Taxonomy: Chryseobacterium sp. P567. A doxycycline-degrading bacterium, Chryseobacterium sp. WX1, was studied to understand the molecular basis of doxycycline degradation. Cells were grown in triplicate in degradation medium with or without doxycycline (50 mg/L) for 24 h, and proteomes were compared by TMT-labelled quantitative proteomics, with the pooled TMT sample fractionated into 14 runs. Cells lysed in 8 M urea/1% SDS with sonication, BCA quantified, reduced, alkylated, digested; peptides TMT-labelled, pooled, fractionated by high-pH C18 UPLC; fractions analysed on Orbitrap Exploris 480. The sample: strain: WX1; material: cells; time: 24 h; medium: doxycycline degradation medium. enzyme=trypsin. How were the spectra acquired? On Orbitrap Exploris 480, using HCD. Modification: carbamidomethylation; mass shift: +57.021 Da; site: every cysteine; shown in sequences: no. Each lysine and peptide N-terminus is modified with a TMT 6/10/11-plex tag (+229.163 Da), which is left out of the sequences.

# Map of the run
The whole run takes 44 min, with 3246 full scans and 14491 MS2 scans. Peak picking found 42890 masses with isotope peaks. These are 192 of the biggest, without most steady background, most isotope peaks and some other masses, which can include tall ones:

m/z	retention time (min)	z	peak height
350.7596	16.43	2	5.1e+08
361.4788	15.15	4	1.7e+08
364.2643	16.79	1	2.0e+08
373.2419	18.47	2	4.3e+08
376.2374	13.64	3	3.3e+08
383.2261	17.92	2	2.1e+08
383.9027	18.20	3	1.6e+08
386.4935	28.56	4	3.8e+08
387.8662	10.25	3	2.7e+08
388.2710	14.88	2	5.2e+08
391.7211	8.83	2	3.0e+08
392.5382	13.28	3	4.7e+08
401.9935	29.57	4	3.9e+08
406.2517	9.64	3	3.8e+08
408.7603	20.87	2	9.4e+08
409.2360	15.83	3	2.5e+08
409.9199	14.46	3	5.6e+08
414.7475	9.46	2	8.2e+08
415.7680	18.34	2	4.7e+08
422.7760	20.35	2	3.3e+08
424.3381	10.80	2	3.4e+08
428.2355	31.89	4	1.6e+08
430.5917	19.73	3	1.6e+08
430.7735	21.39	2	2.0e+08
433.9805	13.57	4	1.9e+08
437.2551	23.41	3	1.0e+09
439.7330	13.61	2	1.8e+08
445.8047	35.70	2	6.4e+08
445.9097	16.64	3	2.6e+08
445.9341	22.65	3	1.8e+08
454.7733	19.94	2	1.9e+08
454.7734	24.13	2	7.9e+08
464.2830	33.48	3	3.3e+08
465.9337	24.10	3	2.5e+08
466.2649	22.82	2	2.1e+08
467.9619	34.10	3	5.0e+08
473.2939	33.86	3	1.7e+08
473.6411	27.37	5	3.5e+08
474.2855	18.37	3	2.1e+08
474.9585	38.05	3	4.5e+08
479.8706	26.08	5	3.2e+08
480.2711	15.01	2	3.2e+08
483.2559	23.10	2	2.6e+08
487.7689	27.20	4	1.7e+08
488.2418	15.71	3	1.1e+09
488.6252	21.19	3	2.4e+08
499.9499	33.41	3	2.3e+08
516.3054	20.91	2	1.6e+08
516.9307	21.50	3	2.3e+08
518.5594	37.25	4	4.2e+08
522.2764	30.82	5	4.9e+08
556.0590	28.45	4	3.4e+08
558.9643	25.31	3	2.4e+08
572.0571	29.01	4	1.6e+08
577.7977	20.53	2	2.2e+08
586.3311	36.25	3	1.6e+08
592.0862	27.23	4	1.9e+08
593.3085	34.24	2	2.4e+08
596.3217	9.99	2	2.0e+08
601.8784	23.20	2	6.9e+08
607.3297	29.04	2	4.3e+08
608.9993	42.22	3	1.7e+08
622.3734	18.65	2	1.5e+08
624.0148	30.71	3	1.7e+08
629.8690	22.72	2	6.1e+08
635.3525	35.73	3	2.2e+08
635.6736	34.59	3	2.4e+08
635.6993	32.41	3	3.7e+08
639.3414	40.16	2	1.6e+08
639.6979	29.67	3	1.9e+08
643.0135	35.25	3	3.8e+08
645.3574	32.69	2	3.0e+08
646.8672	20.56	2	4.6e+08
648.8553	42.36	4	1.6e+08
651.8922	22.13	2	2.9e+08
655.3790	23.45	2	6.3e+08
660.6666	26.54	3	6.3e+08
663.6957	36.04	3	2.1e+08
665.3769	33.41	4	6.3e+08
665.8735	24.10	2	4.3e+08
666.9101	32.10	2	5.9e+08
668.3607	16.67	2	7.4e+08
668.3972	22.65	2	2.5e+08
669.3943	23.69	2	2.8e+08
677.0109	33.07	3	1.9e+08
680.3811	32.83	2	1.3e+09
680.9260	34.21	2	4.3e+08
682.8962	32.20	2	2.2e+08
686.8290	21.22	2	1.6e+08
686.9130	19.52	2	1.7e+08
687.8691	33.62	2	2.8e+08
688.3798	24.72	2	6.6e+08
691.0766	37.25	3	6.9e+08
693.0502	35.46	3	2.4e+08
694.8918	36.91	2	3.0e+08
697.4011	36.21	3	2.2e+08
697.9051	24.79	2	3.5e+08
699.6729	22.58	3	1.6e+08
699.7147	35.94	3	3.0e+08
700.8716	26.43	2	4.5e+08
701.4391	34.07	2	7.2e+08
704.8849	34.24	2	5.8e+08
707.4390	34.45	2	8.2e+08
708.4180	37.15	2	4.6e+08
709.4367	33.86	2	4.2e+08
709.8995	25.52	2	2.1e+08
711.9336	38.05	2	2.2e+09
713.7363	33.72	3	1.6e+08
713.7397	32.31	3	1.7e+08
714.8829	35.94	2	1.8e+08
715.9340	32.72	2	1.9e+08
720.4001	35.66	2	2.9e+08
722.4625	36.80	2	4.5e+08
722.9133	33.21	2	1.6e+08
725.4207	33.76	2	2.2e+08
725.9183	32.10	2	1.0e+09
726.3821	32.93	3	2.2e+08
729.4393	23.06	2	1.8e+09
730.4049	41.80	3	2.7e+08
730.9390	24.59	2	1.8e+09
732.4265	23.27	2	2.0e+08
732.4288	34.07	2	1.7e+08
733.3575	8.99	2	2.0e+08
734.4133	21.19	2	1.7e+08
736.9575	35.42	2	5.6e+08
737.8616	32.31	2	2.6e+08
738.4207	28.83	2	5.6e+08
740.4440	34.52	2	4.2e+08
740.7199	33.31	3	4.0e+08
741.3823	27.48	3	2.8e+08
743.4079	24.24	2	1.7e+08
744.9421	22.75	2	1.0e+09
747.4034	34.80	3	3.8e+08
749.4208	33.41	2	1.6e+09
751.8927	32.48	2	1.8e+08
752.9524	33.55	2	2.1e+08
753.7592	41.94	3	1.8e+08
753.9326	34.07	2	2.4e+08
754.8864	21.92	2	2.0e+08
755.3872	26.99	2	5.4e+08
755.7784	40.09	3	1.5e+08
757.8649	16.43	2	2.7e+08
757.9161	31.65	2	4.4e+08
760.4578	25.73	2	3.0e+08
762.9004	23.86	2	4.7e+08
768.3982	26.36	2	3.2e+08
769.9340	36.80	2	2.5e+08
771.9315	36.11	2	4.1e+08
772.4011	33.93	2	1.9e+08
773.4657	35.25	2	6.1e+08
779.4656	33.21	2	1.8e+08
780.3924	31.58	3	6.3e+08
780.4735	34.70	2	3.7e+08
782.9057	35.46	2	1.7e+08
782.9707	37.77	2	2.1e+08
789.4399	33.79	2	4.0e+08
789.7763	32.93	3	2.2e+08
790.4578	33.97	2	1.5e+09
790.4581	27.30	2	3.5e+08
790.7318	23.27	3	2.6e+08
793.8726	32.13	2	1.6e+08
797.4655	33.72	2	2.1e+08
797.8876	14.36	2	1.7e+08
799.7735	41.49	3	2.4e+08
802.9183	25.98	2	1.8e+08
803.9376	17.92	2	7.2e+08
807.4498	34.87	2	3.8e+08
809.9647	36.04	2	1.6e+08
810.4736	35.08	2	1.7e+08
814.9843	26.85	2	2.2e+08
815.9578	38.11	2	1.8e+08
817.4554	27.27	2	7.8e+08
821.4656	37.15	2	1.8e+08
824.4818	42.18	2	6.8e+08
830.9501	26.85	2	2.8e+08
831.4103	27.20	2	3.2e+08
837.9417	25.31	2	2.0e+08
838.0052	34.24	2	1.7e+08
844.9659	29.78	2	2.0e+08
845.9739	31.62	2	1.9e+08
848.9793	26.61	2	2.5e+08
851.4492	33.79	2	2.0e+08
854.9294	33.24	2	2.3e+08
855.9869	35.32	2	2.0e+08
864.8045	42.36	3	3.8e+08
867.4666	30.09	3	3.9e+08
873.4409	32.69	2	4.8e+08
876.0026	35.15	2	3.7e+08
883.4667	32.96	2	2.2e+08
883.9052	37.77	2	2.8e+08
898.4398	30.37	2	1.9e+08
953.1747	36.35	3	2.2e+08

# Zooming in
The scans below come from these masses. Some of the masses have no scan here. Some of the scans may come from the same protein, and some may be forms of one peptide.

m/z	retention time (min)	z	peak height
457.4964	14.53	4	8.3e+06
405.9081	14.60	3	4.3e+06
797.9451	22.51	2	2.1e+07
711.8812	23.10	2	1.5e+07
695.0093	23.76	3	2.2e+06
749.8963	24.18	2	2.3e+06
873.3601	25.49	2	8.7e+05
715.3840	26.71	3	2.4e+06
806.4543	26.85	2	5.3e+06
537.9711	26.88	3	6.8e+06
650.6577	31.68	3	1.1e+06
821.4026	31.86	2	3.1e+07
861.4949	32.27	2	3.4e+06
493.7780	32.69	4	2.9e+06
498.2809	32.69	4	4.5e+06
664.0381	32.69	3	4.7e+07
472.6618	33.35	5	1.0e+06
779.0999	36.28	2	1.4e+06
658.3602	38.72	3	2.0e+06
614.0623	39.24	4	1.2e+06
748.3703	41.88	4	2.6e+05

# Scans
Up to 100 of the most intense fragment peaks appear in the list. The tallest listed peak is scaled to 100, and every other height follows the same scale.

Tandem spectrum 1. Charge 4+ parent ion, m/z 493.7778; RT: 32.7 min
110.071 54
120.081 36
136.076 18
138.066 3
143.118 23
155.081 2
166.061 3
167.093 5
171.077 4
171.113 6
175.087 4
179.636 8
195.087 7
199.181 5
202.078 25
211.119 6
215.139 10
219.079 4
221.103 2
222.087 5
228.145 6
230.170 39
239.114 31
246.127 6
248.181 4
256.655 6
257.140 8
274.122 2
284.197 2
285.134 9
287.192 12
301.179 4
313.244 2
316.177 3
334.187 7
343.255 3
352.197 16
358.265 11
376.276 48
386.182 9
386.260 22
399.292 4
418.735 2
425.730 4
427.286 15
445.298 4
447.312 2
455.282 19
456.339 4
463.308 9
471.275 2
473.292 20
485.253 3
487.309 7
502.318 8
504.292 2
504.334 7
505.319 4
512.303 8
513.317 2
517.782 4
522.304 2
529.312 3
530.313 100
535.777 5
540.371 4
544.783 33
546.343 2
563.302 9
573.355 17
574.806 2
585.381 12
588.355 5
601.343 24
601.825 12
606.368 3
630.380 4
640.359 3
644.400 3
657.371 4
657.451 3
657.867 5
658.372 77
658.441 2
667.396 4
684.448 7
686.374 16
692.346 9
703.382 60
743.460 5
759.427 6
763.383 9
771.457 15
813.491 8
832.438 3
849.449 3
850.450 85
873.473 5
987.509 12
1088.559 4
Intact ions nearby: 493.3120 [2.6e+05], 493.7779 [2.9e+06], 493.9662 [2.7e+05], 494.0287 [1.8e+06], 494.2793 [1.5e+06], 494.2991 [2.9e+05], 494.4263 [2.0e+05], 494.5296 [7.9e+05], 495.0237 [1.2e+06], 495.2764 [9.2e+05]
Top hit: not identified

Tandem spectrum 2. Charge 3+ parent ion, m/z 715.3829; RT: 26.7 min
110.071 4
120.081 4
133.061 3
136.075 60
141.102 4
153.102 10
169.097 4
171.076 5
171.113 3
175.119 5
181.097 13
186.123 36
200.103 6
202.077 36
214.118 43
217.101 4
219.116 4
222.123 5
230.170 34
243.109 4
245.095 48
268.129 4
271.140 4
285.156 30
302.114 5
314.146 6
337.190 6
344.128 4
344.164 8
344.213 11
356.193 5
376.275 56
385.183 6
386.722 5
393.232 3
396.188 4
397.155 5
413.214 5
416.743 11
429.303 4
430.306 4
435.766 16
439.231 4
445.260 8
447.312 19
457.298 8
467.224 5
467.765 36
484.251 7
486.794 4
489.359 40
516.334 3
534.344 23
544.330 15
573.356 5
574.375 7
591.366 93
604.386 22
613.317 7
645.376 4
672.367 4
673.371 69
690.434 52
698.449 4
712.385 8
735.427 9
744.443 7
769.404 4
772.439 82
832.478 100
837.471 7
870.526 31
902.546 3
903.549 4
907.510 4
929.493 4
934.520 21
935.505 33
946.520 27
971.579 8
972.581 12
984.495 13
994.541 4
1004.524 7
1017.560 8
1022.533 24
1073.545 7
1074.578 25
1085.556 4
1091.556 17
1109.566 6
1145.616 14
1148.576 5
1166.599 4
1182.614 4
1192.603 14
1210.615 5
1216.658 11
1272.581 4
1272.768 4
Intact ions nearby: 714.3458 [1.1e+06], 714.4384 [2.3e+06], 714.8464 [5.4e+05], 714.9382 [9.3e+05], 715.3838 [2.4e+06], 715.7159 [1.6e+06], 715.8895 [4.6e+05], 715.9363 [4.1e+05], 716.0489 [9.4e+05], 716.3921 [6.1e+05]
Top hit: NTVEVYSSTPM[+15.9949]VGSAK [almost certain, 99%]
From: Hemin receptor (EU348_08330, A0A411DLN4, Chryseobacterium indologenes)
Annotation: 136.075 immonium Y, 217.101 int(PM[+15.9949]-CO), 230.170 tag ion, 245.095 int(PM[+15.9949]), 344.164 int(PM[+15.9949]V), 344.213 b1, 376.275 y1, 429.303 y2-H2O, 435.766 y7-CH4SO(2+), 445.260 b2, 447.312 y2, 467.765 y7(2+), 516.334 a3, 534.344 y3, 544.330 b3, 573.356 y4-H2O, 591.366 y4, 645.376 a4, 673.371 b4, 690.434 y5, 744.443 a5, 772.439 b5, 837.471 y6, 870.526 y7-CH4SO, 907.510 a6, 934.520 y7, 935.505 b6, 994.541 a7, 1004.524 b7-H2O, 1017.560 y8-H2O, 1022.533 b7, 1091.556 b8-H2O, 1109.566 b8, 1182.614 a9, 1192.603 b9-H2O, 1210.615 b9

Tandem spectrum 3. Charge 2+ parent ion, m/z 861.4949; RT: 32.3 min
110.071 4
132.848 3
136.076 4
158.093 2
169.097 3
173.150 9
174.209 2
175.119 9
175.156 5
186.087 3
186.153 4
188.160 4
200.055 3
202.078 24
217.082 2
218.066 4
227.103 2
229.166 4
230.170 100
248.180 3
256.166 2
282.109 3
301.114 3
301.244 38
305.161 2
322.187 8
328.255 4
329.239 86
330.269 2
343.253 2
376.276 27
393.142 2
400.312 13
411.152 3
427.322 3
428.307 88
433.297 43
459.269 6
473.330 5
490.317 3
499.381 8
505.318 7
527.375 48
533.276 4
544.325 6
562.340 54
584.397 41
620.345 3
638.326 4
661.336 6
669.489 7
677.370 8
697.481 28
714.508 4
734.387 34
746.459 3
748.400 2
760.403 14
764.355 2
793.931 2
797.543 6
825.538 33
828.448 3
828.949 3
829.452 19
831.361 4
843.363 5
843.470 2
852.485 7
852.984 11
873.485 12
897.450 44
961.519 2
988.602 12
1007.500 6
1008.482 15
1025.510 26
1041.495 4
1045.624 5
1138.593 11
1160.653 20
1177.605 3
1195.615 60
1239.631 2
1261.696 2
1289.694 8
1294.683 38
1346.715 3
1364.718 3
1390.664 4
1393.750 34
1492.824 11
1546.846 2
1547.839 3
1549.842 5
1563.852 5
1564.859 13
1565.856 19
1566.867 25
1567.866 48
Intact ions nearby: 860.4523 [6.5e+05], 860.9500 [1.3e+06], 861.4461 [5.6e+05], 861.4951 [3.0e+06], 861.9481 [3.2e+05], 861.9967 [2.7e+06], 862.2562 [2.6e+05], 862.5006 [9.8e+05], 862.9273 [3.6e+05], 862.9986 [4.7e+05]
Top hit: VVVGLQYGDEGK [almost certain, 99%]
From: Adenylosuccinate synthetase (purA, A0A411DQU9, Chryseobacterium indologenes)
Annotation: 136.076 immonium Y, 230.170 tag ion, 256.166 int(VVG), 301.244 a1, 329.239 b1, 376.276 y1, 400.312 a2, 428.307 b2, 433.297 y2, 499.381 a3, 527.375 b3, 544.325 y3-H2O, 562.340 y3, 584.397 b4, 669.489 a5, 677.370 y4, 697.481 b5, 734.387 y5, 797.543 a6, 825.538 b6, 852.485 p-H2O(2+), 852.984 p-NH3(2+), 897.450 y6, 988.602 b7, 1007.500 y7-H2O, 1008.482 y7-NH3, 1025.510 y7, 1045.624 b8, 1138.593 y8, 1160.653 b9, 1177.605 y9-H2O, 1195.615 y9, 1261.696 a10, 1289.694 b10, 1294.683 y10, 1346.715 b11, 1393.750 y11

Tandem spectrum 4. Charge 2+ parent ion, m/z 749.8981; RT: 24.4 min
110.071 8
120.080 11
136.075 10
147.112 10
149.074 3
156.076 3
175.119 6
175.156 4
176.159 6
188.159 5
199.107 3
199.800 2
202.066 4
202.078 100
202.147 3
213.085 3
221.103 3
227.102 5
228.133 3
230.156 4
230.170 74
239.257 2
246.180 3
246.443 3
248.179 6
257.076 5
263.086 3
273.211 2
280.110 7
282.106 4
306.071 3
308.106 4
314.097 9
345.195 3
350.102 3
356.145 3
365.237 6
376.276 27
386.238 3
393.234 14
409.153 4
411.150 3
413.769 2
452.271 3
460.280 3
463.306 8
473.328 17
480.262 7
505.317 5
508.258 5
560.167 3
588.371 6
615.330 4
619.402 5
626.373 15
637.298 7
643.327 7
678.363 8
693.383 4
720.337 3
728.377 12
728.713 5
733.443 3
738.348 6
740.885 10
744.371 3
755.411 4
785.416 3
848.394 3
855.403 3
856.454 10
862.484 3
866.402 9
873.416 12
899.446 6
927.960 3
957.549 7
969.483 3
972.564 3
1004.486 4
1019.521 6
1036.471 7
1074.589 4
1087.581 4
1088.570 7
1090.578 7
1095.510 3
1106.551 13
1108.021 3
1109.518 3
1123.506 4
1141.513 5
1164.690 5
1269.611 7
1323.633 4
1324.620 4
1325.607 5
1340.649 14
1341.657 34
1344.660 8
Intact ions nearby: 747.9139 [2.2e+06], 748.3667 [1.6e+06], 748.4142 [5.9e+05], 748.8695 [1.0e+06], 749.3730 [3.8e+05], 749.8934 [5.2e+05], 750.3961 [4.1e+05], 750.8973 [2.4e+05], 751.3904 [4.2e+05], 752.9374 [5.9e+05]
Top hit: YSYTEYSK [almost certain, 99%]
From: S1/P1 Nuclease (EU348_11205, A0A411DMY0, Chryseobacterium indologenes)
Annotation: 136.075 immonium Y, 230.170 tag ion, 365.237 a1, 376.276 y1, 393.234 b1, 452.271 a2, 463.306 y2, 480.262 b2, 615.330 a3, 626.373 y3, 643.327 b3, 740.885 p-H2O(2+), 744.371 b4, 755.411 y4, 855.403 b5-H2O, 856.454 y5, 873.416 b5, 1019.521 y6, 1036.471 b6, 1095.510 a7, 1106.551 y7, 1123.506 b7

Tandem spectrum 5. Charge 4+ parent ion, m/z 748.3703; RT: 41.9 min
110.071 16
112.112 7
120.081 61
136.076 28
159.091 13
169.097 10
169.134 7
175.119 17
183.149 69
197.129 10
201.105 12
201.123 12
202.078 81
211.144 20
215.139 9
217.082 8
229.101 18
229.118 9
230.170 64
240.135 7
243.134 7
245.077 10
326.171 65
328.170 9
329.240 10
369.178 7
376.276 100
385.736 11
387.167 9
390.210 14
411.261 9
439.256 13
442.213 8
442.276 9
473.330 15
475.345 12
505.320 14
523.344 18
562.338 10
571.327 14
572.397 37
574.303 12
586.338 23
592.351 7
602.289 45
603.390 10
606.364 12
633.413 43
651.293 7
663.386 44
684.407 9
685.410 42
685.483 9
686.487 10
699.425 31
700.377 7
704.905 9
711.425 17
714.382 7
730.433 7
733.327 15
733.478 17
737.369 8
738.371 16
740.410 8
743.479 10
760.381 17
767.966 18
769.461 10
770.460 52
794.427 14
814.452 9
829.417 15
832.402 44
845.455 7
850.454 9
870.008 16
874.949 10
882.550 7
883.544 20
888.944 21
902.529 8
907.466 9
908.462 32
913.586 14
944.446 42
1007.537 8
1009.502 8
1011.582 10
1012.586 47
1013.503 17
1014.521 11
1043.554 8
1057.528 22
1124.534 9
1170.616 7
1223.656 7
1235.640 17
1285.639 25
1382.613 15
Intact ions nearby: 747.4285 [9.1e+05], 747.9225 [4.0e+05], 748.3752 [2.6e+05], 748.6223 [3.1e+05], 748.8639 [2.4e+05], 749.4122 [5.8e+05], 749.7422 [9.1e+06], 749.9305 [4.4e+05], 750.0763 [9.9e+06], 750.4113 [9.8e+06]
Top hit: FSGTDLYPLHDMGIPAAELMPDSQR [highly likely, 90%]
From: Carboxypeptidase Q (EG352_01590, A0AAD0YX97, Chryseobacterium indologenes)
Annotation: 110.071 immonium H, 120.081 immonium F, 136.076 immonium Y, 175.119 y1, 230.170 tag ion, 390.210 y3, 602.289 y5, 733.327 y6, 737.369 b5, 738.371 b11(2+), 832.402 b13(2+), 850.454 b6, 888.944 b14(2+), 1013.503 b7, 1223.656 b9

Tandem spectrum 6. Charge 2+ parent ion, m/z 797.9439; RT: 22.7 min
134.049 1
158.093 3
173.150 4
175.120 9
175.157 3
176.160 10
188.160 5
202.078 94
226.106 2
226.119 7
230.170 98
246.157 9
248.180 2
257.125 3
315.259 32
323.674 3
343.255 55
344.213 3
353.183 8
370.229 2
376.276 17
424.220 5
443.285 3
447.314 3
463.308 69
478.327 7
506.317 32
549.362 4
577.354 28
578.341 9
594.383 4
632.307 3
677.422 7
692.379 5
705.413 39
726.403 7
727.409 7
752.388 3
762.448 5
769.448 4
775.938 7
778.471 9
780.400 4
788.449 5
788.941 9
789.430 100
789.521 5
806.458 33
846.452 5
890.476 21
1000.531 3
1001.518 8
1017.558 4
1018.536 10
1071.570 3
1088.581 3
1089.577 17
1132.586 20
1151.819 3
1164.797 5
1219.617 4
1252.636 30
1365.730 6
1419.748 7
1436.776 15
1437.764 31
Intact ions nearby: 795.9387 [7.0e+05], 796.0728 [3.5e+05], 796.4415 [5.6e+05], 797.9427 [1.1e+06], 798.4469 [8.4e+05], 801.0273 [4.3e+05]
Top hit: IYAQTPNDSK [almost certain, 99%]
From: S1/P1 Nuclease (EU348_11205, A0A411DMY0, Chryseobacterium indologenes)
Annotation: 230.170 tag ion, 315.259 a1, 343.255 b1, 376.276 y1, 463.308 y2, 478.327 a2, 506.317 b2, 549.362 a3, 577.354 b3, 677.422 a4, 692.379 y4, 705.413 b4, 778.471 a5, 788.449 b5-H2O, 788.941 p-H2O(2+), 789.430 y5, 806.458 b5, 890.476 y6, 1000.531 b7-NH3, 1001.518 y7-NH3, 1017.558 b7, 1018.536 y7, 1071.570 y8-H2O, 1089.577 y8, 1132.586 b8, 1219.617 b9, 1252.636 y9

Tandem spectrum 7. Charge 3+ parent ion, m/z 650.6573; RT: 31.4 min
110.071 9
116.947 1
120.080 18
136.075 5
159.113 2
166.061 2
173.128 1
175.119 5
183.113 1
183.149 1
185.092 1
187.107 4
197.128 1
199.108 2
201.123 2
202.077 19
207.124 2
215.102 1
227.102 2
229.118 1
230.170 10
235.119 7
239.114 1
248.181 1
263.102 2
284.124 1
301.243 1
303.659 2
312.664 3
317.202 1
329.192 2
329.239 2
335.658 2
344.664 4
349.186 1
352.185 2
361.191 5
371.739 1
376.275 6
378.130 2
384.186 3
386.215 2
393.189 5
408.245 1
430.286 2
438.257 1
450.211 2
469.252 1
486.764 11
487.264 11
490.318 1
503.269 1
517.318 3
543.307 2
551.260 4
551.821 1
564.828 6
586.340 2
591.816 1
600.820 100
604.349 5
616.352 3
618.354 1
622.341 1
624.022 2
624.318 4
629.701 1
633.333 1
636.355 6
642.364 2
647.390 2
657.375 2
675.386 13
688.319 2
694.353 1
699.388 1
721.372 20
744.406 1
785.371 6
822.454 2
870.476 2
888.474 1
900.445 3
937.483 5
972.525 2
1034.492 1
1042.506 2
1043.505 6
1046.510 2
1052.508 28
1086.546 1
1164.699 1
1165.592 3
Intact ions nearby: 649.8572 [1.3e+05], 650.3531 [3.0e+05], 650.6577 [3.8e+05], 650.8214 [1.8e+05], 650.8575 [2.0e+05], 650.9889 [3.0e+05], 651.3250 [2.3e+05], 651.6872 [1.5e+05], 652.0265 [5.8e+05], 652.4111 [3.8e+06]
Top hit: SLSSAFDDIPHTGAM[+15.9949]R [almost certain, 99%]
From: Carboxypeptidase Q (EG352_01590, A0AAD0YX97, Chryseobacterium indologenes)
Annotation: 110.071 immonium H, 120.080 immonium F, 175.119 y1, 230.170 tag ion, 312.664 y6-CH4SO(2+), 317.202 b1, 329.192 y3-CH4SO, 335.658 y6-H2O(2+), 344.664 y6(2+), 378.130 int(FDD), 384.186 y7-H2O(2+), 386.215 y4-CH4SO, 393.189 y3, 430.286 b2, 450.211 y4, 487.264 y5-CH4SO, 517.318 b3, 551.260 y5, 586.340 b4-H2O, 604.349 b4, 624.318 y6-CH4SO, 647.390 a5, 657.375 b5-H2O, 675.386 b5, 688.319 y6, 721.372 y7-CH4SO, 785.371 y7, 822.454 b6, 937.483 b7, 1034.492 b8-H2O, 1052.508 b8, 1165.592 b9

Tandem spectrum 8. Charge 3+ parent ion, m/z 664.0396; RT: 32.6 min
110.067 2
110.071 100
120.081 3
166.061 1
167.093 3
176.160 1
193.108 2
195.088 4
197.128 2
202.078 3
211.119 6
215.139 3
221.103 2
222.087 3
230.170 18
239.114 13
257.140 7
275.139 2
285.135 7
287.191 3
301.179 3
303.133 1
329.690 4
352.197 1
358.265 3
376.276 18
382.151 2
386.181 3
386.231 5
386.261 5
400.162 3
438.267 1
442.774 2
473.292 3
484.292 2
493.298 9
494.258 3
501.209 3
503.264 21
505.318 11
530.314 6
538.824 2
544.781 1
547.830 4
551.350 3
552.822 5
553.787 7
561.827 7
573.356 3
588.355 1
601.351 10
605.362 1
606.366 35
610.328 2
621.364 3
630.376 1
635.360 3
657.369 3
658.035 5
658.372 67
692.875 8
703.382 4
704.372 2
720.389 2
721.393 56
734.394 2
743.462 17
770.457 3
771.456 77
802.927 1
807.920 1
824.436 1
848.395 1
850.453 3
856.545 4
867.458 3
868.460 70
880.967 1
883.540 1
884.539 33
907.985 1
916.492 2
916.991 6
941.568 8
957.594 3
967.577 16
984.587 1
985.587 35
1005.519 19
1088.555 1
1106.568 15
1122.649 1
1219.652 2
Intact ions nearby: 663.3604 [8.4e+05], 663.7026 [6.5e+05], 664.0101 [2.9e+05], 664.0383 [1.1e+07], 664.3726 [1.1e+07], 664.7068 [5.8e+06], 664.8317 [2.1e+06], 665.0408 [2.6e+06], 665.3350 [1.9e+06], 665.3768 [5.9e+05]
Top hit: GVSGAGLITHFDTEK [almost certain, 99%]
From: 3-oxoacyl-[acyl-carrier-protein] synthase 2 (fabF, A0A411DRI8, Chryseobacterium indologenes)
Annotation: 110.071 immonium H, 120.081 immonium F, 197.128 int(IT-H2O), 211.119 int(TH-CO), 215.139 int(IT), 221.103 int(TH-H2O), 230.170 tag ion, 239.114 int(TH), 257.140 int(HF-CO), 285.135 int(HF), 287.191 b1, 352.197 y4-H2O(2+), 358.265 a2, 376.276 y1, 386.181 int(THF), 386.261 b2, 400.162 int(HFD), 473.292 b3, 494.258 y6-H2O(2+), 501.209 int(THFD), 503.264 y6(2+), 505.318 y2, 530.314 b4, 544.781 y7-H2O(2+), 552.822 b10-H2O(2+), 553.787 y7(2+), 561.827 b10(2+), 573.356 a5, 588.355 y3-H2O, 601.351 b5, 606.366 y3, 610.328 y8(2+), 630.376 a6, 635.360 b11(2+), 658.035 p-H2O(3+), 658.372 b6, 692.875 b12(2+), 703.382 y4-H2O, 704.372 y4-NH3, 721.393 y4, 734.394 b13-H2O(2+), 743.462 a7, 771.456 b7, 802.927 y13(2+), 807.920 b14(2+), 850.453 y5-H2O, 856.545 a8, 868.460 y5, 884.539 b8, 957.594 a9, 967.577 b9-H2O, 985.587 b9, 1005.519 y6, 1088.555 y7-H2O, 1106.568 y7, 1122.649 b10, 1219.652 y8

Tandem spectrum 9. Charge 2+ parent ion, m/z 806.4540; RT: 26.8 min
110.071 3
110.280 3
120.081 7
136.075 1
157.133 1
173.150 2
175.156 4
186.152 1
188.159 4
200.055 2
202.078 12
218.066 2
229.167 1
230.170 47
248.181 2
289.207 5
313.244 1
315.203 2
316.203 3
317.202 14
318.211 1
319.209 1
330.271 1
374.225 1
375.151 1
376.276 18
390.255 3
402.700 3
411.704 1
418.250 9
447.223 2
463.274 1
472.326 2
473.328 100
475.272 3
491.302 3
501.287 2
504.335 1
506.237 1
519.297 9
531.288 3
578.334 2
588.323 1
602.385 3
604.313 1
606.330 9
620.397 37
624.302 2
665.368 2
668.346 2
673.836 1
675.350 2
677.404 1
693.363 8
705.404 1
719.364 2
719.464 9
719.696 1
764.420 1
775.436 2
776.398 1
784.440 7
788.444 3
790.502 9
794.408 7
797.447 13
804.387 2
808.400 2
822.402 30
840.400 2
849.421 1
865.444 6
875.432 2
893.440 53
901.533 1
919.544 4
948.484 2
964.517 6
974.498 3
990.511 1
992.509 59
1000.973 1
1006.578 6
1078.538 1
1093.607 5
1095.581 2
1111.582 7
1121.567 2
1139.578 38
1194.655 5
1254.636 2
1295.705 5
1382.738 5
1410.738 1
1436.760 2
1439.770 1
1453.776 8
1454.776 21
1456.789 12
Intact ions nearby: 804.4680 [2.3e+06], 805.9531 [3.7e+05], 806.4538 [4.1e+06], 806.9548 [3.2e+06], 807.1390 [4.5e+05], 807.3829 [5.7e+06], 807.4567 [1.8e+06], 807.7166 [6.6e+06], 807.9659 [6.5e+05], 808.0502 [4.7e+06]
Top hit: STTSSEAVFPK [almost certain, 99%]
From: Cation:dicarboxylase symporter family transporter (EU348_04805, A0A411DJG8, Chryseobacterium indologenes)
Annotation: 120.081 immonium F, 230.170 tag ion, 289.207 a1, 317.202 b1, 375.151 int(SSEA), 376.276 y1, 390.255 a2, 418.250 b2, 447.223 int(EAVF), 473.328 y2, 491.302 a3, 501.287 b3-H2O, 519.297 b3, 578.334 a4, 588.323 b4-H2O, 602.385 y3-H2O, 606.330 b4, 620.397 y3, 665.368 a5, 675.350 b5-H2O, 693.363 b5, 719.464 y4, 790.502 y5, 794.408 a6, 797.447 p-H2O(2+), 804.387 b6-H2O, 822.402 b6, 865.444 a7, 875.432 b7-H2O, 893.440 b7, 901.533 y6-H2O, 919.544 y6, 964.517 a8, 974.498 b8-H2O, 992.509 b8, 1006.578 y7, 1093.607 y8, 1111.582 a9, 1121.567 b9-H2O, 1139.578 b9, 1194.655 y9, 1295.705 y10

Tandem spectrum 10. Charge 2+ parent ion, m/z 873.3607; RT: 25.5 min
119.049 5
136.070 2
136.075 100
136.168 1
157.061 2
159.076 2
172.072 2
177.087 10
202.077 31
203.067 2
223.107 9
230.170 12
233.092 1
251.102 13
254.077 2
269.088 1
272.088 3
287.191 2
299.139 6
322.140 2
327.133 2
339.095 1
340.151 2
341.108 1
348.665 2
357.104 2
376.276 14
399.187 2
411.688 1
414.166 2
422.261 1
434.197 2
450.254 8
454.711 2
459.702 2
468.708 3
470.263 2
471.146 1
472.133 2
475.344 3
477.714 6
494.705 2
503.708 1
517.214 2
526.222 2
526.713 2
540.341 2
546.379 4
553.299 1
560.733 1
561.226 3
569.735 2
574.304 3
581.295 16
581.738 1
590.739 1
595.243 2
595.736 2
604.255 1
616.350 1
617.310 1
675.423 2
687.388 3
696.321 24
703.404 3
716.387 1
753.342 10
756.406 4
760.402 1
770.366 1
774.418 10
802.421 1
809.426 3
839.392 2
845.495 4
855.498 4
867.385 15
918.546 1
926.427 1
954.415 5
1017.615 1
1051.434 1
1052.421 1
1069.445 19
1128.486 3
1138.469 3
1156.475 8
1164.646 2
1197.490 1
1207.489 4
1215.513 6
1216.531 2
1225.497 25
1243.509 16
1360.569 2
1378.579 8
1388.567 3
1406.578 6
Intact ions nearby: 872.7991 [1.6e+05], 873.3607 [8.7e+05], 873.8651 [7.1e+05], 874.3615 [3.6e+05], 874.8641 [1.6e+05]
Top hit: GYMDGNSDSSYYSA [almost certain, 99%]
From: Hemin receptor (EU348_08330, A0A411DLN4, Chryseobacterium indologenes)
Annotation: 136.075 immonium Y, 159.076 y2-H2O, 172.072 int(GN), 177.087 y2, 203.067 int(SD), 223.107 int(SY-CO), 230.170 tag ion, 233.092 int(SY-H2O), 251.102 int(SY), 287.191 b1, 299.139 int(YY-CO), 322.140 y3-H2O, 327.133 int(YY), 340.151 y3, 414.166 int(SYY), 422.261 a2, 450.254 b2, 553.299 a3, 581.295 b3, 696.321 b4, 753.342 b5, 839.392 a6, 867.385 b6, 926.427 a7, 954.415 b7, 1051.434 b8-H2O, 1052.421 b8-NH3, 1069.445 b8, 1128.486 a9, 1138.469 b9-H2O, 1156.475 b9, 1215.513 a10, 1225.497 b10-H2O, 1243.509 b10, 1378.579 a11, 1388.567 b11-H2O, 1406.578 b11

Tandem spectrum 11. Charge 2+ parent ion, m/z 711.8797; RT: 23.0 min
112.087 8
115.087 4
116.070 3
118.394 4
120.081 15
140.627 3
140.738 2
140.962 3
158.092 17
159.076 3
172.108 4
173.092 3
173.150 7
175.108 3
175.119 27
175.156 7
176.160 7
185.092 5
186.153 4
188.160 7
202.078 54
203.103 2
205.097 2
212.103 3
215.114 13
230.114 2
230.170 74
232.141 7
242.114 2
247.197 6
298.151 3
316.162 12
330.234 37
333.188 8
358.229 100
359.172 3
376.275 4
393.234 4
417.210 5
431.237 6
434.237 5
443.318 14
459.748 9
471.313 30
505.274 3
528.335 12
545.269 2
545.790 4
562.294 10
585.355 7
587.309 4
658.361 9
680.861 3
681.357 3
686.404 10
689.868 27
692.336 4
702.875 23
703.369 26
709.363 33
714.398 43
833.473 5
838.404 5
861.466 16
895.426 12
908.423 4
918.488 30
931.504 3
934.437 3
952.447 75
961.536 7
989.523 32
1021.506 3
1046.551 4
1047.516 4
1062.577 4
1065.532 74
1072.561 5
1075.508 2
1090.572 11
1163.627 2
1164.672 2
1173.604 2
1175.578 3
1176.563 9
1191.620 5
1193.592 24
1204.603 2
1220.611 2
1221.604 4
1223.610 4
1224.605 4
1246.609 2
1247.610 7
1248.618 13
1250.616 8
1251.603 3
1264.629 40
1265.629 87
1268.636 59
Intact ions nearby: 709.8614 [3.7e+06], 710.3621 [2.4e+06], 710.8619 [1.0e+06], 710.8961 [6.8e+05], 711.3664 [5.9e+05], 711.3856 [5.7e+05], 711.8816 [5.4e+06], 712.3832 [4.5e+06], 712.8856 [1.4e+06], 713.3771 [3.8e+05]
Top hit: QIGGEFGATTGR [almost certain, 99%]
From: Adenylosuccinate synthetase (purA, A0A411DQU9, Chryseobacterium indologenes)
Annotation: 112.087 immonium R-NH3, 120.081 immonium F, 158.092 y1-NH3, 159.076 int(TG), 173.092 int(AT), 175.108 int(TT-CO), 175.119 y1, 185.092 int(TT-H2O), 203.103 int(TT), 205.097 int(FG), 212.103 int(GAT-H2O), 215.114 y2-NH3, 230.114 int(GAT), 230.170 tag ion, 232.141 y2, 316.162 y3-NH3, 330.234 a1, 333.188 y3, 358.229 b1, 417.210 y4-NH3, 434.237 y4, 443.318 a2, 471.313 b2, 505.274 y5, 528.335 b3, 545.269 y6-NH3, 562.294 y6, 585.355 b4, 686.404 a5, 692.336 y7-NH3, 702.875 p-H2O(2+), 703.369 p-NH3(2+), 709.363 y7, 714.398 b5, 833.473 a6, 838.404 y8, 861.466 b6, 895.426 y9, 918.488 b7, 934.437 y10-H2O, 952.447 y10, 961.536 a8, 989.523 b8, 1047.516 y11-H2O, 1062.577 a9, 1065.532 y11, 1072.561 b9-H2O, 1090.572 b9, 1163.627 a10, 1173.604 b10-H2O, 1191.620 b10

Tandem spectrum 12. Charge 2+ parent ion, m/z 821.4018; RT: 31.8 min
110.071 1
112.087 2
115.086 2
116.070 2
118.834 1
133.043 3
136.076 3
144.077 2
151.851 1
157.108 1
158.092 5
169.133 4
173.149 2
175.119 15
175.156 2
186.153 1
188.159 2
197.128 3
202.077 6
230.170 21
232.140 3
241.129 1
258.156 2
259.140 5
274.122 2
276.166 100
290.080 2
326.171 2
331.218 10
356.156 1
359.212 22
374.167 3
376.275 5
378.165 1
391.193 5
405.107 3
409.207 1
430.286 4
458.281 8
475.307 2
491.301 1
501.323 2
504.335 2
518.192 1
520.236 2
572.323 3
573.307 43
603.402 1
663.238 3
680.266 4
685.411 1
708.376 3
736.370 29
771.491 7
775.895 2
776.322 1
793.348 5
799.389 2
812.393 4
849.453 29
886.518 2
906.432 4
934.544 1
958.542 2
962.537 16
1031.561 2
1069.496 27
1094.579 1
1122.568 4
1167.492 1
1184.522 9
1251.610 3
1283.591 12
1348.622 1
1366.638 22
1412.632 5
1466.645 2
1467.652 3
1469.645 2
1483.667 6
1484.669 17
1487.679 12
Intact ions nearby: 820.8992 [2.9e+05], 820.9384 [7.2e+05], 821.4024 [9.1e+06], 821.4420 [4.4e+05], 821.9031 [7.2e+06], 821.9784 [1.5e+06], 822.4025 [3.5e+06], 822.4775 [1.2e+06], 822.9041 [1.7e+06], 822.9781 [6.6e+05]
Top hit: EVDYILCEDTR [almost certain, 99%]
From: Ribosomal RNA small subunit methyltransferase I (rsmI, A0A1Z3W690, Chryseobacterium indologenes)
Annotation: 112.087 immonium R-NH3, 133.043 immonium C(cam), 136.076 immonium Y, 157.108 y1-H2O, 158.092 y1-NH3, 175.119 y1, 230.170 tag ion, 258.156 y2-H2O, 259.140 y2-NH3, 274.122 int(LC), 276.166 y2, 290.080 int(CE), 331.218 a1, 359.212 b1, 374.167 y3-NH3, 378.165 int(VDY), 391.193 y3, 405.107 int(CED), 430.286 a2, 458.281 b2, 518.192 int(LCED), 520.236 y4, 573.307 b3, 663.238 y5-NH3, 680.266 y5, 708.376 a4, 736.370 b4, 776.322 y6-NH3, 793.348 y6, 812.393 p-H2O(2+), 849.453 b5, 906.432 y7, 934.544 a6, 962.537 b6, 1069.496 y8, 1094.579 a7, 1122.568 b7, 1167.492 y9-NH3, 1184.522 y9, 1251.610 b8, 1283.591 y10, 1348.622 b9-H2O, 1366.638 b9

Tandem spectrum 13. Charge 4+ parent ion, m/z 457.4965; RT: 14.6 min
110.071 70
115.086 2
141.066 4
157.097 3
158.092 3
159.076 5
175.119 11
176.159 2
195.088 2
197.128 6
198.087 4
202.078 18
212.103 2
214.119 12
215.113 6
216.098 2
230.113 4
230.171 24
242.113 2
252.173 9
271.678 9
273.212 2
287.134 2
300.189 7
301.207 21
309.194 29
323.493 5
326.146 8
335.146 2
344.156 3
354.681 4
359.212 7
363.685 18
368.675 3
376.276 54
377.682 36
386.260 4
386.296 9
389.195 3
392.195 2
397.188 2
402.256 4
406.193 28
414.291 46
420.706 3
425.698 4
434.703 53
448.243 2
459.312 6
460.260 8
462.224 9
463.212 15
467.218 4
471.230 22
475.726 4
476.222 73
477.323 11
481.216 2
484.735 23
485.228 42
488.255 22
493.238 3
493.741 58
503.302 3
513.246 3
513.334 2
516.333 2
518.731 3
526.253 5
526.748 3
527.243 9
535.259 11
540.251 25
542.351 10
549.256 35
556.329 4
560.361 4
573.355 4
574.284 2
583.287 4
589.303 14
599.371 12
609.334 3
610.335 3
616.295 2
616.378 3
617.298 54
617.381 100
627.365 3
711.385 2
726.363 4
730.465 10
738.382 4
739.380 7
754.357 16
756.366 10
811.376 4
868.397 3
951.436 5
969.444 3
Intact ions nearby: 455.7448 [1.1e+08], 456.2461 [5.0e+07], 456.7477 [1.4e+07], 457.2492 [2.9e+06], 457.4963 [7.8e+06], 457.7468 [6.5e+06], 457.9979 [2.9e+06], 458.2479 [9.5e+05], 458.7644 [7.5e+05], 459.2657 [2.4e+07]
Top hit: EEEHGGTQIGT[-18.0106]TK [more likely than not, 80%]; alternatively EEEHGGTQIGTT[-18.0106]K [less likely, 10%]
From: Adenylosuccinate synthetase (purA, A0A411DQU9, Chryseobacterium indologenes)
Annotation (best match): 110.071 immonium H, 141.066 int(GT[-18.0106]), 159.076 int(GT), 195.088 int(HG), 198.087 int(GGT-H2O), 212.103 int(TQ-H2O), 216.098 int(GGT), 230.113 int(TQ), 230.171 tag ion, 242.113 int(GT[-18.0106]T), 271.678 y3-H2O(2+), 287.134 int(GTQ), 300.189 y4-H2O(2+), 309.194 y4(2+), 344.156 int(GGTQ), 359.212 b1, 368.675 b4-H2O(2+), 376.276 y1, 377.682 b4(2+), 397.188 b5-H2O(2+), 406.193 b5(2+), 425.698 b6-H2O(2+), 434.703 b6(2+), 459.312 y2-H2O, 460.260 a2, 476.222 b7-H2O(2+), 477.323 y2, 485.228 b7(2+), 488.255 b2, 540.251 b8-H2O(2+), 542.351 y3-H2O, 549.256 b8(2+), 560.361 y3, 589.303 a3, 599.371 y4-H2O, 617.298 b3, 617.381 y4, 726.363 a4, 730.465 y5, 754.357 b4, 811.376 b5, 868.397 b6, 951.436 b7-H2O, 969.444 b7

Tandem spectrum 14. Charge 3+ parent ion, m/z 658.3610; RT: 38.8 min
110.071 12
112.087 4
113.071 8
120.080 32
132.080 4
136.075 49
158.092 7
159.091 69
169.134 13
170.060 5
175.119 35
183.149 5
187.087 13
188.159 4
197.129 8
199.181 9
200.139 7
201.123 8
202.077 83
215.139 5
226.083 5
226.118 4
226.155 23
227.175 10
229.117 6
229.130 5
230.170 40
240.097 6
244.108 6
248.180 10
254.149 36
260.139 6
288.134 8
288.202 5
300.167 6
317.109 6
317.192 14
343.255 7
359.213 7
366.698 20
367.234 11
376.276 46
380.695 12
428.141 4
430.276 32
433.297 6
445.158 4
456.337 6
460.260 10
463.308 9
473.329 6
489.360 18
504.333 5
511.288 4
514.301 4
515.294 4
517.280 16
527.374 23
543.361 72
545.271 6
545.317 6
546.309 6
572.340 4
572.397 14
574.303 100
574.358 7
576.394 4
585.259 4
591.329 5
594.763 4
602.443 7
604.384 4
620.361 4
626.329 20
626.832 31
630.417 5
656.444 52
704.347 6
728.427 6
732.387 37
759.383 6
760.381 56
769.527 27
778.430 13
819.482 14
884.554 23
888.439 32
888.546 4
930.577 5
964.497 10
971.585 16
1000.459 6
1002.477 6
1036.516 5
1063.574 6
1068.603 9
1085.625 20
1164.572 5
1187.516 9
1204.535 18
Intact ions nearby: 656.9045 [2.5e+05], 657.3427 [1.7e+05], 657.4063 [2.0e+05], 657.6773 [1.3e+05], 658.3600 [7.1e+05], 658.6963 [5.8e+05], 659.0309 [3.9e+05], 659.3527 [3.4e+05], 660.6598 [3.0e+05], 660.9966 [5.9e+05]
Top hit: ETGGWQNSDLIIIAAR [almost certain, 99%]
From: Replicative DNA helicase (AOB46_07955, A0A0N1KU33, Chryseobacterium indologenes)
Annotation: 112.087 immonium R-NH3, 158.092 y1-NH3, 159.091 immonium W, 175.119 y1, 199.181 int(LI-CO), 201.123 int(DL-CO), 227.175 int(LI), 229.117 int(DL), 229.130 y2-NH3, 230.170 tag ion, 244.108 int(GW), 300.167 y3-NH3, 317.109 int(NSD), 317.192 y3, 359.213 b1, 430.276 y4, 460.260 b2, 517.280 b3, 543.361 y5, 546.309 a4, 574.303 b4, 656.444 y6, 732.387 a5, 760.381 b5, 769.527 y7, 884.554 y8, 888.439 b6, 971.585 y9, 1002.477 b7, 1068.603 y10-NH3, 1085.625 y10, 1187.516 b9-NH3, 1204.535 b9

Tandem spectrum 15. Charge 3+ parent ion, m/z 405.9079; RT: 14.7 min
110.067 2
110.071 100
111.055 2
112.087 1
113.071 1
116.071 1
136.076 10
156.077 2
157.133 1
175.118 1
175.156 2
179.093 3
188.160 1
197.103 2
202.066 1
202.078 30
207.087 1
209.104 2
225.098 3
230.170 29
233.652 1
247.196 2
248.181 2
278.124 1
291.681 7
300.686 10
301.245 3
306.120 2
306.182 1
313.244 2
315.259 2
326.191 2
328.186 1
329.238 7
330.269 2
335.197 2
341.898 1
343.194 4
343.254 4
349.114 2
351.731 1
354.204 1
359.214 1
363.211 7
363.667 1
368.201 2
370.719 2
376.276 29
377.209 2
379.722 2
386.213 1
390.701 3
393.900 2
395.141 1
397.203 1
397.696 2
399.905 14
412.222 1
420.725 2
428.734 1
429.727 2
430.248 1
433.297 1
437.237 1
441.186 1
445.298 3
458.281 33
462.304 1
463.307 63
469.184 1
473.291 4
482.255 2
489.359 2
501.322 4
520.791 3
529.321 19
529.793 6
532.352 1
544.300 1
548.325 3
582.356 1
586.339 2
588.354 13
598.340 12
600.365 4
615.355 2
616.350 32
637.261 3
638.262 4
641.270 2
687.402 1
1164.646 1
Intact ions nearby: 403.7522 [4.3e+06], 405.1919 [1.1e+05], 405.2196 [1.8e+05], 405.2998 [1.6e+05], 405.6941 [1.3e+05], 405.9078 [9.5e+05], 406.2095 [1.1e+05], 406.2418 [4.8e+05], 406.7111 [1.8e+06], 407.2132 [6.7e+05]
Top hit: LDASHSK [highly likely, 95%]
From: Peptidase (EU348_12010, A0A411DNG6, Chryseobacterium indologenes)
Annotation: 110.071 immonium H, 197.103 int(SH-CO), 207.087 int(SH-H2O), 225.098 int(SH), 230.170 tag ion, 291.681 y3-H2O(2+), 300.686 y3(2+), 315.259 a1, 335.197 y4-H2O(2+), 343.254 b1, 368.201 b5-H2O(2+), 370.719 y5-H2O(2+), 376.276 y1, 377.209 b5(2+), 379.722 y5(2+), 399.905 p-H2O(3+), 420.725 b6(2+), 437.237 y6(2+), 445.298 y2-H2O, 458.281 b2, 463.307 y2, 501.322 a3, 529.321 b3, 582.356 y3-H2O, 588.354 a4, 598.340 b4-H2O, 600.365 y3, 616.350 b4, 687.402 y4

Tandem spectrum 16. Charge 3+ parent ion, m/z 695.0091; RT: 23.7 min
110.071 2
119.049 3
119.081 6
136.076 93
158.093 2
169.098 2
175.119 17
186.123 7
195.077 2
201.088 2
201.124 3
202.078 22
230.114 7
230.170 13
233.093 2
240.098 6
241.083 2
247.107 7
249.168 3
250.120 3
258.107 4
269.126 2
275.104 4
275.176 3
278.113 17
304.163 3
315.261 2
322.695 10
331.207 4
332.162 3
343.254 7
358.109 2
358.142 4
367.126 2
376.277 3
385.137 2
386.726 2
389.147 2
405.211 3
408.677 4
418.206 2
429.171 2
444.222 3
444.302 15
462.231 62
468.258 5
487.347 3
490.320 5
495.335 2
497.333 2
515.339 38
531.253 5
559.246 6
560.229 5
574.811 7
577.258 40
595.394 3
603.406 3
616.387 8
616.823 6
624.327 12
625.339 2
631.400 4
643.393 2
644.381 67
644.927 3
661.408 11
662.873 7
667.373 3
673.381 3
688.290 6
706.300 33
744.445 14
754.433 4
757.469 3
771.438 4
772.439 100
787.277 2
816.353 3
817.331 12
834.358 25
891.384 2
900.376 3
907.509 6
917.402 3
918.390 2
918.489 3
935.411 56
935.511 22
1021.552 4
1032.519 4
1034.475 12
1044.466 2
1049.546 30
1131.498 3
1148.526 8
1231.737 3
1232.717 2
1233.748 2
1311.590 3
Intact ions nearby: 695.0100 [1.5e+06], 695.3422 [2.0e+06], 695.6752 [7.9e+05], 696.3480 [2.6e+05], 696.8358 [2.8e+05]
Top hit: LTAEQYNVTQEN[+0.9840]GTER [almost certain, 99%]
From: Multifunctional fusion protein (msrB, A0A0N1KU59, Chryseobacterium indologenes)
Annotation: 136.076 immonium Y, 158.093 y1-NH3, 175.119 y1, 201.088 int(AE), 201.124 int(VT), 230.114 int(TQ), 230.170 tag ion, 240.098 int(EQ-H2O), 250.120 int(YN-CO), 258.107 int(EQ), 278.113 int(YN), 304.163 y2, 315.261 a1, 343.254 b1, 405.211 y3, 408.677 y7-H2O(2+), 444.222 y4-H2O, 444.302 b2, 462.231 y4, 487.347 a3, 497.333 b3-H2O, 515.339 b3, 559.246 y5-H2O, 560.229 y5-NH3, 577.258 y5, 616.387 a4, 644.381 b4, 688.290 y6-H2O, 706.300 y6, 744.445 a5, 754.433 b5-H2O, 772.439 b5, 816.353 y7-H2O, 817.331 y7-NH3, 834.358 y7, 907.509 a6, 917.402 y8-H2O, 935.411 y8, 935.511 b6, 1021.552 a7, 1032.519 b7-NH3, 1034.475 y9, 1049.546 b7, 1131.498 y10-NH3, 1148.526 y10, 1311.590 y11

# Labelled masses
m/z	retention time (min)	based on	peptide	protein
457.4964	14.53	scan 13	EEEHGGTQIGT[-18.0106]TK (site uncertain)	purA
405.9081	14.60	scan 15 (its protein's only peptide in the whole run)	LDASHSK	Peptidase (A0A411DNG6) (rests on one peptide)
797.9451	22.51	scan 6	IYAQTPNDSK	S1/P1 Nuclease (A0A411DMY0)
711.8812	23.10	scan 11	QIGGEFGATTGR	purA
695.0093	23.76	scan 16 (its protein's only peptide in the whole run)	LTAEQYNVTQEN[+0.9840]GTER	msrB (rests on one peptide)
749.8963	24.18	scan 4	YSYTEYSK	S1/P1 Nuclease (A0A411DMY0)
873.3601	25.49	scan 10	GYMDGNSDSSYYSA	Hemin receptor (A0A411DLN4)
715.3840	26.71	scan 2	NTVEVYSSTPM[+15.9949]VGSAK	Hemin receptor (A0A411DLN4)
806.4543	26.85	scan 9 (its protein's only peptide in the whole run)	STTSSEAVFPK	Cation:dicarboxylase symporter family transporter (A0A411DJG8) (rests on one peptide)
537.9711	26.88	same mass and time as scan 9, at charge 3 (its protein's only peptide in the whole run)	STTSSEAVFPK	Cation:dicarboxylase symporter family transporter (A0A411DJG8) (rests on one peptide)
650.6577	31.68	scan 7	SLSSAFDDIPHTGAM[+15.9949]R	Carboxypeptidase Q (A0AAD0YX97)
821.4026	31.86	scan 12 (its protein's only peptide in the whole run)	EVDYILCEDTR	rsmI (rests on one peptide)
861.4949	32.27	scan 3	VVVGLQYGDEGK	purA
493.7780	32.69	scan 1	unlabelled	-
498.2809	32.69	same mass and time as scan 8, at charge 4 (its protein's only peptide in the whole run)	GVSGAGLITHFDTEK	fabF (rests on one peptide)
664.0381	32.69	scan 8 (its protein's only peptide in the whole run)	GVSGAGLITHFDTEK	fabF (rests on one peptide)
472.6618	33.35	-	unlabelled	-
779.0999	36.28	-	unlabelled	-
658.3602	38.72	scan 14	ETGGWQNSDLIIIAAR	Replicative DNA helicase (A0A0N1KU33)
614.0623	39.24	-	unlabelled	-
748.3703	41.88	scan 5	FSGTDLYPLHDMGIPAAELMPDSQR	Carboxypeptidase Q (A0AAD0YX97)

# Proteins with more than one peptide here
- Scans 2 and 10: 2 peptides of Hemin receptor (EU348_08330, A0A411DLN4, Chryseobacterium indologenes). These scans cover residues 27-42 and 427-440 of its 469 residues.
- Scans 3, 11 and 13: 3 peptides of Adenylosuccinate synthetase (purA, A0A411DQU9, Chryseobacterium indologenes). These scans cover residues 5-16, 117-129 and 291-302 of its 428 residues.
- Scans 4 and 6: 2 peptides of S1/P1 Nuclease (EU348_11205, A0A411DMY0, Chryseobacterium indologenes). These scans cover residues 183-190 and 222-231 of its 263 residues.
- Scans 5 and 7: 2 peptides of Carboxypeptidase Q (EG352_01590, A0AAD0YX97, Chryseobacterium indologenes). These scans cover residues 194-209 and 390-414 of its 452 residues.